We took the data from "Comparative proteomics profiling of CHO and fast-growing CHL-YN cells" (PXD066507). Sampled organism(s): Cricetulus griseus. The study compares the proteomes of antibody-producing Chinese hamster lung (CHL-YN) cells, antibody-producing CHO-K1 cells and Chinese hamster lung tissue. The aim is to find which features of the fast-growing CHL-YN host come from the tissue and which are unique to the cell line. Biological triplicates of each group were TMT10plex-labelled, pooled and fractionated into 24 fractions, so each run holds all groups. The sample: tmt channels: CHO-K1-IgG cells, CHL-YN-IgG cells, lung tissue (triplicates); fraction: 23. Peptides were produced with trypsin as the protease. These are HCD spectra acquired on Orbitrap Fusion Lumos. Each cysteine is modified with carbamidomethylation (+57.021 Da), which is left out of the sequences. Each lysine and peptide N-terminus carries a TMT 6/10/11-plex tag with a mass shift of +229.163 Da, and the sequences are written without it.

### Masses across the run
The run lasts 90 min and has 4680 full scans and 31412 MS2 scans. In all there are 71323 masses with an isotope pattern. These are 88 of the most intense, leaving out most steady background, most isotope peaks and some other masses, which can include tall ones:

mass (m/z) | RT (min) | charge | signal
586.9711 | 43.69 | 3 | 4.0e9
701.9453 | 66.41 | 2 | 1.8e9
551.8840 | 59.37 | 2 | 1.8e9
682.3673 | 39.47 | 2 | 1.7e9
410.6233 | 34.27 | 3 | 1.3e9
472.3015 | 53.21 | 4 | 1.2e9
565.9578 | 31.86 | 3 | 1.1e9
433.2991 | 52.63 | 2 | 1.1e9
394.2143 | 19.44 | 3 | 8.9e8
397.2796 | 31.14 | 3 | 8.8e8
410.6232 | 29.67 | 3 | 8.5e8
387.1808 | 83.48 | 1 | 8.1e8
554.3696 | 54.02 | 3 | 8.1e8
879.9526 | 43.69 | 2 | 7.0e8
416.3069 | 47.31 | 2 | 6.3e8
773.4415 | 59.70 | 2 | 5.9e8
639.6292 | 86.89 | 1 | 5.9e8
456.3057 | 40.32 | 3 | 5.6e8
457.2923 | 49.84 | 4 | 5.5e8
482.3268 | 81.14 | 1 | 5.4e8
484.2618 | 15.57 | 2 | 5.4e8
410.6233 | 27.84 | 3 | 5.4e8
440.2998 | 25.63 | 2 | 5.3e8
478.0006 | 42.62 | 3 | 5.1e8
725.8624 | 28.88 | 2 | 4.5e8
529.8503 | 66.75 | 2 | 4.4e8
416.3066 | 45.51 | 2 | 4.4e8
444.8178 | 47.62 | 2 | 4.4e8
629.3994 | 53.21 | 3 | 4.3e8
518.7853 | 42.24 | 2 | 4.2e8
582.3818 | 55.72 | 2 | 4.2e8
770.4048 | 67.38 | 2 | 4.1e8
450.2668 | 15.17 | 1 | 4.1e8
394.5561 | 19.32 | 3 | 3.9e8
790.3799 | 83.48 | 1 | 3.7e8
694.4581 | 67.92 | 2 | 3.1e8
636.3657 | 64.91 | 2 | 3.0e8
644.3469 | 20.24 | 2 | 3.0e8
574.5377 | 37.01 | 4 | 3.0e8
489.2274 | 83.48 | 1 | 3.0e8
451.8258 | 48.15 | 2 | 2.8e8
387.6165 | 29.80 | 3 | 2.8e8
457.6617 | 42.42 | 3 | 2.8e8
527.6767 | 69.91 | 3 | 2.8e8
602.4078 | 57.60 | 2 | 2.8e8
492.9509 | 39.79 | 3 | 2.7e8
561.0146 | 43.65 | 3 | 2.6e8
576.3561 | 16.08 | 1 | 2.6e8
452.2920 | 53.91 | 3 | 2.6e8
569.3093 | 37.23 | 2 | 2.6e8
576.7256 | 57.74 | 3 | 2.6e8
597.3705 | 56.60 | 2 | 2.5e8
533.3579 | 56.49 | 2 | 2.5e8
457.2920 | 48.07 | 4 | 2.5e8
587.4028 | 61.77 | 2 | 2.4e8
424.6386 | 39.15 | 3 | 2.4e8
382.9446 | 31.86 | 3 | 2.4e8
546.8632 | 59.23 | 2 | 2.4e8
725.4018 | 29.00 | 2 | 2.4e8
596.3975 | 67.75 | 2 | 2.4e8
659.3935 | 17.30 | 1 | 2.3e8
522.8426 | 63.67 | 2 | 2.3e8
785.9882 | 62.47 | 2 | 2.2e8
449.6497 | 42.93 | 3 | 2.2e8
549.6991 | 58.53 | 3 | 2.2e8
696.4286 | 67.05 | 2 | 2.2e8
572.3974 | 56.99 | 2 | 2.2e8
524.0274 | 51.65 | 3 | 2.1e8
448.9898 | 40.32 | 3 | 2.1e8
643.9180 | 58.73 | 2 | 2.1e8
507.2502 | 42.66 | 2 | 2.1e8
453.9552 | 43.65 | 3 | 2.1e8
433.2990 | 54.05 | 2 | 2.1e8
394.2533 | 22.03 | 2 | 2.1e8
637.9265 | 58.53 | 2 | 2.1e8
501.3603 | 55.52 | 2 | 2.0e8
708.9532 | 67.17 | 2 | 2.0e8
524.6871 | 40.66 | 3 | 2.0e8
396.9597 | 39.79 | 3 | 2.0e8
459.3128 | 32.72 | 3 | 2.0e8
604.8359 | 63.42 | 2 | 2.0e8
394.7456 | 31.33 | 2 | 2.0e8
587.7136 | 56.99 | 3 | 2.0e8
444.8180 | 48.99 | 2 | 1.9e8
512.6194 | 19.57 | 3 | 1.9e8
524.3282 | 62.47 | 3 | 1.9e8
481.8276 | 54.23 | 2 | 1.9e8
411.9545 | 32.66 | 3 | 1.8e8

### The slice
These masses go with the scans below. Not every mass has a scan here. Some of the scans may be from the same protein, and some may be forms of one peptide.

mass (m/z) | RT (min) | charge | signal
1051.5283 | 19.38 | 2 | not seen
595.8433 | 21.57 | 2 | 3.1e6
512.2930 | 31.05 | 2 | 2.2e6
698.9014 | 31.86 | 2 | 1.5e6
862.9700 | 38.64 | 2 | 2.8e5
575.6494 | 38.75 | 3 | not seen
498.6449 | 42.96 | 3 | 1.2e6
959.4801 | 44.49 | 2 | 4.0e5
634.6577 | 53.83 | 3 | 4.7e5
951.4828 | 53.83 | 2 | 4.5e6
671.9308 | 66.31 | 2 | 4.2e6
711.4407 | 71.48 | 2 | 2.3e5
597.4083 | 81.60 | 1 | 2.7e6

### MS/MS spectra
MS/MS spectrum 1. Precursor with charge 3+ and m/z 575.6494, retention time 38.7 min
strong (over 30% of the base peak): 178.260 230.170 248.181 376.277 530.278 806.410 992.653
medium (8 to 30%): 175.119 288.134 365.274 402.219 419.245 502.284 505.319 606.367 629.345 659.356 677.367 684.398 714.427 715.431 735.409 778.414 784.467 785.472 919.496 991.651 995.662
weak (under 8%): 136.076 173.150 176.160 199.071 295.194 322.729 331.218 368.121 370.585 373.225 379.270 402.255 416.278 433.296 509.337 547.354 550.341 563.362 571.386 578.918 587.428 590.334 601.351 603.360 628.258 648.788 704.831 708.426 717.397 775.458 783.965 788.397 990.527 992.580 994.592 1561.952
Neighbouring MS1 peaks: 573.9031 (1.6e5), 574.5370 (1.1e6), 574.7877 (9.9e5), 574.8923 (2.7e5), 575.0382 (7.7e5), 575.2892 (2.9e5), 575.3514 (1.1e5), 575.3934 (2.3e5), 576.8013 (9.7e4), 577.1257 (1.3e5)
Interpretation: TATSSEIAETEK [0.99]
Source protein: Interactor of little elongation complex ELL subunit 2 (Ice2, A0A8C2MAX7)
Annotation:
mz,ion
230.170,intact tag
331.218,b1
376.277,y1
402.255,b2
505.319,y2
590.334,b4
606.367,y3
659.356,b5-H2O
677.367,b5
717.397,y4-H2O
735.409,y4
778.414,a6
788.397,b6-H2O
806.410,b6
919.496,b7
990.527,b8

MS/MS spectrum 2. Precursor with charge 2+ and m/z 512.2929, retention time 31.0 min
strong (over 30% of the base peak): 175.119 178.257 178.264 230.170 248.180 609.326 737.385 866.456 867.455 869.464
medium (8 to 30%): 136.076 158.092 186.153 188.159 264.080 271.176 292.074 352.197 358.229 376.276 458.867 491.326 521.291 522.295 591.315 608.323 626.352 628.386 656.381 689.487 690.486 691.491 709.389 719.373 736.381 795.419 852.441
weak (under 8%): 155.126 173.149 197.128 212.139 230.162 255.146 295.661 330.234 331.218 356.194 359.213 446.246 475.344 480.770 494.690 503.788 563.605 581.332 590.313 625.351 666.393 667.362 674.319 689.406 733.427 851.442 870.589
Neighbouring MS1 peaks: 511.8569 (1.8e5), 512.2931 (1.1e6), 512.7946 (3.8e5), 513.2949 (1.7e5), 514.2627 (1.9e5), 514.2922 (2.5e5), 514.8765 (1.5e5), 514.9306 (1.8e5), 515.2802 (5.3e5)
Interpretation: GAYSQIR [0.85]
Source protein: Alpha-aminoadipic semialdehyde dehydrogenase (Aldh7a1, A0A8C2QGC7)
Annotation:
mz,ion
136.076,imm(Y)
158.092,y1-NH3
175.119,y1
230.170,intact tag
271.176,y2-NH3
330.234,a2
358.229,b2
521.291,b3
590.313,b4-H2O
608.323,b4
736.381,b5

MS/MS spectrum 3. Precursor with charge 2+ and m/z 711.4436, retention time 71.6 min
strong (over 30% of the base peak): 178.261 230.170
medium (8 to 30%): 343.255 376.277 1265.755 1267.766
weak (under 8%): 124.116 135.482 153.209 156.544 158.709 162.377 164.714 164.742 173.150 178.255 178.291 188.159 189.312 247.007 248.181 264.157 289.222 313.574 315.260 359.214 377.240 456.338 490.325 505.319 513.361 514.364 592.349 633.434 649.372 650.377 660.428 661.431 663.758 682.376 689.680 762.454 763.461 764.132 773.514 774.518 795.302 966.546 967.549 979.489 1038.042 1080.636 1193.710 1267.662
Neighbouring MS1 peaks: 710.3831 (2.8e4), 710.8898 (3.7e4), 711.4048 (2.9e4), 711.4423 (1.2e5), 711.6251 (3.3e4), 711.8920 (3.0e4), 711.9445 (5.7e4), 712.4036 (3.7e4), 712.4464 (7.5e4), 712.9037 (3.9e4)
Interpretation: LLGFLGSEK [0.99]
Source protein: Antigen peptide transporter 1 (Tap2, G3HQS9)
Annotation:
mz,ion
230.170,intact tag
315.260,a1
343.255,b1
376.277,y1
456.338,b2
505.319,y2
513.361,b3
592.349,y3
649.372,y4
660.428,b4
762.454,y5
773.514,b5
966.546,y7

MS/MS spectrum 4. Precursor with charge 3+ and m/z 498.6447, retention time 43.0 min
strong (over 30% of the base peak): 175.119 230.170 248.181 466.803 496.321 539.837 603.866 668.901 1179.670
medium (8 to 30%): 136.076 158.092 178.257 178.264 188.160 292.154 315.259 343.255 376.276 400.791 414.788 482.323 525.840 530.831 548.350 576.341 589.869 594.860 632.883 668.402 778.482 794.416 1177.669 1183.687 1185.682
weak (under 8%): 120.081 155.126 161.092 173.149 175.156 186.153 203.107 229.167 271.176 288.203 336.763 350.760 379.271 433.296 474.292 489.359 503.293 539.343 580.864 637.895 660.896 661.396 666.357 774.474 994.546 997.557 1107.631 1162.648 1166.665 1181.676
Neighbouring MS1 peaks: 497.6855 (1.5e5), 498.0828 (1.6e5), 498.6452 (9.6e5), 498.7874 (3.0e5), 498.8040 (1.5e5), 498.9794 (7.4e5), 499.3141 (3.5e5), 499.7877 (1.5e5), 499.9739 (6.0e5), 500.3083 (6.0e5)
Interpretation: LKGAYSQIR [0.99]
Source protein: Alpha-aminoadipic semialdehyde dehydrogenase (Aldh7a1, A0A8C2QGC7)
Annotation:
mz,ion
136.076,imm(Y)
158.092,y1-NH3
175.119,y1
230.170,intact tag
271.176,y2-NH3
288.203,y2
315.259,a1
343.255,b1
350.760,b2^2
379.271,b3^2
414.788,b4^2
496.321,b5^2
503.293,y4
530.831,b6-H2O^2
539.837,b6^2
576.341,y8^2
594.860,b7-H2O^2
603.866,b7^2
666.357,y5
794.416,y7

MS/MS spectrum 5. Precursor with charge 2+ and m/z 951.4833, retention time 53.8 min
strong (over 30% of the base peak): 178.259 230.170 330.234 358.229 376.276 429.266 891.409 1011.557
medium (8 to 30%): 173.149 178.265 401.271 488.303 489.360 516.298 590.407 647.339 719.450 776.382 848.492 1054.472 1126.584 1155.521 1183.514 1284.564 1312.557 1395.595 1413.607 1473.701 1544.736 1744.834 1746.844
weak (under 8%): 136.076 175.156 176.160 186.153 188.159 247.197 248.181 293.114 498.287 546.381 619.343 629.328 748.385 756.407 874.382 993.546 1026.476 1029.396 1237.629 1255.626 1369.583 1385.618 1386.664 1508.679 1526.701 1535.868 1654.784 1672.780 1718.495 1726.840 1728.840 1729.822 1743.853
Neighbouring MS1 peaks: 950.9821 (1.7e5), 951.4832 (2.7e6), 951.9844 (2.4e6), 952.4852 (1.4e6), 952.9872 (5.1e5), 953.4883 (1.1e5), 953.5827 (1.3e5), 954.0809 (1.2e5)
Interpretation: QASMEDYEETIK [0.99]
Source protein: Alpha-aminoadipic semialdehyde dehydrogenase (Aldh7a1, A0A8C2QGC7)
Annotation:
mz,ion
136.076,imm(Y)
230.170,intact tag
293.114,internal YE
330.234,a1
358.229,b1
376.276,y1
401.271,a2
429.266,b2
488.303,a3
489.360,y2
498.287,b3-H2O
516.298,b3
590.407,y3
619.343,a4
629.328,b4-H2O
647.339,b4
719.450,y4
748.385,a5
776.382,b5
848.492,y5
874.382,b6-NH3
891.409,b6
993.546,y6-H2O
1011.557,y6
1026.476,a7
1054.472,b7
1126.584,y7
1155.521,a8
1183.514,b8
1255.626,y8
1284.564,a9
1312.557,b9
1385.618,a10
1386.664,y9
1395.595,b10-H2O
1413.607,b10
1473.701,y10
1508.679,b11-H2O
1526.701,b11
1544.736,y11

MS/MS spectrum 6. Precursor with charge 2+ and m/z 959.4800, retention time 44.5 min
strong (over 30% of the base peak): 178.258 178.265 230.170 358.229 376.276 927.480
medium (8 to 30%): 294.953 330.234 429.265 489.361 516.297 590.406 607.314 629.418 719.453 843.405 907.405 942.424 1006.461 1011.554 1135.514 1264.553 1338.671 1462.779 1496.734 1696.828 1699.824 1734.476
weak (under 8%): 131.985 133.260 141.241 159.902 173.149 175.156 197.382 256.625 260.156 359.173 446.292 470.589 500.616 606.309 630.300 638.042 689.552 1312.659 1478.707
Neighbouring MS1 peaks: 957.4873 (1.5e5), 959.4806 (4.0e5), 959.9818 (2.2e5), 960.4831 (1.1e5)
Compared with scan 5, this peptide measures about 15.99 Da heavier. The peaks in common include that scan's b1, b2, b3, y1, y2, y3, y4 and y6. Moved by the same mass: scan 5's b6 to 907.405.
Interpretation: QASM(ox)EDYEETIK [0.99]
Source protein: Alpha-aminoadipic semialdehyde dehydrogenase (Aldh7a1, A0A8C2QGC7)
Annotation:
mz,ion
230.170,intact tag
330.234,a1
358.229,b1
376.276,y1
429.265,b2
489.361,y2
516.297,b3
590.406,y3
719.453,y4
843.405,b6-CH4SO
907.405,b6
927.480,p-CH4SO^2
1011.554,y6
1135.514,b8-CH4SO
1264.553,b9-CH4SO
1338.671,y9-CH4SO
1496.734,y11-CH4SO

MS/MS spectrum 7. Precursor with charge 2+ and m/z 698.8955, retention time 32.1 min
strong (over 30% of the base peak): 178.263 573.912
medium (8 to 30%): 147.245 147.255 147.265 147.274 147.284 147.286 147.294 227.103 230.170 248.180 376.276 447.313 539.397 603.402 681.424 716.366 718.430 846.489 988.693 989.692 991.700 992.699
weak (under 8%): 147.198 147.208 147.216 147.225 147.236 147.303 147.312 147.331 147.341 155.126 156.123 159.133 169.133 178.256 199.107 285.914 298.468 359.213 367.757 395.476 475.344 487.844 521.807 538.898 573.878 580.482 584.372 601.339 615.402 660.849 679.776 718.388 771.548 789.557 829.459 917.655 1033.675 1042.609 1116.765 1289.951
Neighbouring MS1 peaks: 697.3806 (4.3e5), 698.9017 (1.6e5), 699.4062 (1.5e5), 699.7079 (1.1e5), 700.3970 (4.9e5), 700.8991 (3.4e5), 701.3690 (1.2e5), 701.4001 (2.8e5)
Interpretation: ELEDPHAK [0.90]
Source protein: RNA helicase (H671_1g3327, A0A061II28)
Annotation:
mz,ion
230.170,intact tag
359.213,b1
376.276,y1
447.313,y2
584.372,y3
601.339,b3
681.424,y4
716.366,b4

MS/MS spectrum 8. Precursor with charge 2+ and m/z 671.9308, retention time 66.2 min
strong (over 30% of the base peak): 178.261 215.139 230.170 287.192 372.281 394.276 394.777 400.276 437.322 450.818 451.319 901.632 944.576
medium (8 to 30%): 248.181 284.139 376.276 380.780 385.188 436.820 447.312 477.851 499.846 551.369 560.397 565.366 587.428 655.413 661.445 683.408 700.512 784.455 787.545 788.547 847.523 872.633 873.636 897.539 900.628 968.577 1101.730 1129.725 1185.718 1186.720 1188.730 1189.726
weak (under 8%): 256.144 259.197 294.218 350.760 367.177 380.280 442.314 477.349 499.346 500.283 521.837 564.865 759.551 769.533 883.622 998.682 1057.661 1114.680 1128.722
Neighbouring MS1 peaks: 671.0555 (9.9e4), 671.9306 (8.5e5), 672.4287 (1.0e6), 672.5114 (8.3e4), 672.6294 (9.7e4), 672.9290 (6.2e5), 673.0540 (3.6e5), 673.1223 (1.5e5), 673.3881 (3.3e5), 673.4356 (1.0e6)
Interpretation: KLSLPMPV [0.98]
Source protein: ER lumen protein-retaining receptor (Kdelr3, A0A8C2MDX3)
Annotation:
mz,ion
215.139,y2
230.170,intact tag
450.818,b4^2
499.346,b5^2
564.865,b6^2
587.428,b1
700.512,b2
759.551,a3
769.533,b3-H2O
787.545,b3
872.633,a4
900.628,b4
1128.722,b6

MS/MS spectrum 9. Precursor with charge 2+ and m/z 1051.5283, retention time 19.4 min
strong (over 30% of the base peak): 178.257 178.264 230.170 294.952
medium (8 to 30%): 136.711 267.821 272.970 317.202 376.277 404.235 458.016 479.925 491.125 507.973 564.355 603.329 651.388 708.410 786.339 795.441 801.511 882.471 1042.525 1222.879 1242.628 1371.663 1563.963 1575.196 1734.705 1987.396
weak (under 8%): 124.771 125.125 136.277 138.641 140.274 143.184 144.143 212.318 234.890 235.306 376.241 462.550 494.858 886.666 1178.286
Interpretation: SSAQQENSSASSGSSTK picked at isotope +1 [0.99]
Source protein: CDKN2A-interacting protein isoform X3 (Cdkn2aip, A0A9J7EYW8)
Annotation:
mz,ion
230.170,intact tag
317.202,b1
376.241,a2
376.277,y1
404.235,b2
564.355,y3
603.329,b4
651.388,y4
708.410,y5
795.441,y6
882.471,y7

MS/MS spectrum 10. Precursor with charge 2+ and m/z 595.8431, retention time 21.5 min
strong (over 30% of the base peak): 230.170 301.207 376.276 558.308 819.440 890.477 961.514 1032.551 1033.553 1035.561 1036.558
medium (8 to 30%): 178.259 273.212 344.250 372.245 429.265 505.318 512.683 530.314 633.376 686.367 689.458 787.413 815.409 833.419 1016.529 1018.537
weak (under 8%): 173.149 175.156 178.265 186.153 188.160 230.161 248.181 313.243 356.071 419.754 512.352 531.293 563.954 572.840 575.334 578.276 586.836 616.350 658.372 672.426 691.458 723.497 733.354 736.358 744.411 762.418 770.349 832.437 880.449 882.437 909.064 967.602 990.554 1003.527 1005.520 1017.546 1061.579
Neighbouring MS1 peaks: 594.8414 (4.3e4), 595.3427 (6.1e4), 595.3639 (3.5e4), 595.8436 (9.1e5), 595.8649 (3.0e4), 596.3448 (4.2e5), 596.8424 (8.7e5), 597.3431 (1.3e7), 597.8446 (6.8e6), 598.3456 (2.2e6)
Interpretation: AAGEQEK [0.99]
Source protein: RNA helicase (H671_1g3327, A0A061II28)
Annotation:
mz,ion
230.170,intact tag
273.212,a1
301.207,b1
344.250,a2
372.245,b2
376.276,y1
429.265,b3
505.318,y2
530.314,a4
558.308,b4
586.836,p-H2O^2
616.350,y3-NH3
633.376,y3
658.372,a5
686.367,b5
744.411,y4-H2O
762.418,y4
787.413,a6
815.409,b6
819.440,y5
890.477,y6

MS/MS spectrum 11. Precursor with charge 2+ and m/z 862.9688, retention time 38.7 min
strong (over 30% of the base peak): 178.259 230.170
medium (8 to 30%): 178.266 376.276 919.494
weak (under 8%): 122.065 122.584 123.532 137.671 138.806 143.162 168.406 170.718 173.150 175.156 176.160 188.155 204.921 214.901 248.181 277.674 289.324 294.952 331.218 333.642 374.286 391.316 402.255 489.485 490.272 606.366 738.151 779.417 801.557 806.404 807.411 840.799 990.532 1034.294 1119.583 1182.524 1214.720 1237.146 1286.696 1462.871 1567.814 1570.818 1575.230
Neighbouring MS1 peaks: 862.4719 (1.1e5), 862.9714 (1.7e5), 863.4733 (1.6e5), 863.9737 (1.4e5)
Same neutral mass as scan 1, at another charge and at about the same time. Recurring here: scan 1's b1, b2, b6, b7, b8, y1 and y3.
Interpretation: TATSSEIAETEK [0.99]
Source protein: Interactor of little elongation complex ELL subunit 2 (Ice2, A0A8C2MAX7)
Annotation:
mz,ion
230.170,intact tag
331.218,b1
376.276,y1
402.255,b2
606.366,y3
806.404,b6
919.494,b7
990.532,b8
1119.583,b9

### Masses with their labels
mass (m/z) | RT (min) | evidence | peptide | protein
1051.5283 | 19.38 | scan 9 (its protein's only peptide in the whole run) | SSAQQENSSASSGSSTK picked at isotope +1 | Cdkn2aip (rests on one peptide)
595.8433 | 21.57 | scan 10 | AAGEQEK | RNA helicase (A0A061II28)
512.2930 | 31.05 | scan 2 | GAYSQIR | Aldh7a1
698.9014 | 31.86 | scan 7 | ELEDPHAK | RNA helicase (A0A061II28)
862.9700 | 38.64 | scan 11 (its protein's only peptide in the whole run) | TATSSEIAETEK | Ice2 (rests on one peptide)
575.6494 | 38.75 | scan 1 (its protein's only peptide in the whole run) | TATSSEIAETEK | Ice2 (rests on one peptide)
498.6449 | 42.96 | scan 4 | LKGAYSQIR | Aldh7a1
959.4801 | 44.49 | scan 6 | QASM(ox)EDYEETIK | Aldh7a1
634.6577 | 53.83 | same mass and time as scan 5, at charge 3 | QASMEDYEETIK | Aldh7a1
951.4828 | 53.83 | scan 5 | QASMEDYEETIK | Aldh7a1
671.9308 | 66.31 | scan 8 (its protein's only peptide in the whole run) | KLSLPMPV | Kdelr3 (rests on one peptide)
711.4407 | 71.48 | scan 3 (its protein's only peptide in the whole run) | LLGFLGSEK | Tap2 (rests on one peptide)
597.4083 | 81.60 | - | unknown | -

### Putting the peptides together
- Scans 2, 4, 5 and 6: 3 peptides of Alpha-aminoadipic semialdehyde dehydrogenase (Aldh7a1, A0A8C2QGC7). These scans cover residues 82-93 and 350-358 of its 539 residues.
- Scans 7 and 10: 2 peptides of RNA helicase (H671_1g3327, A0A061II28). These scans cover residues 506-512 and 1148-1155 of its 1169 residues.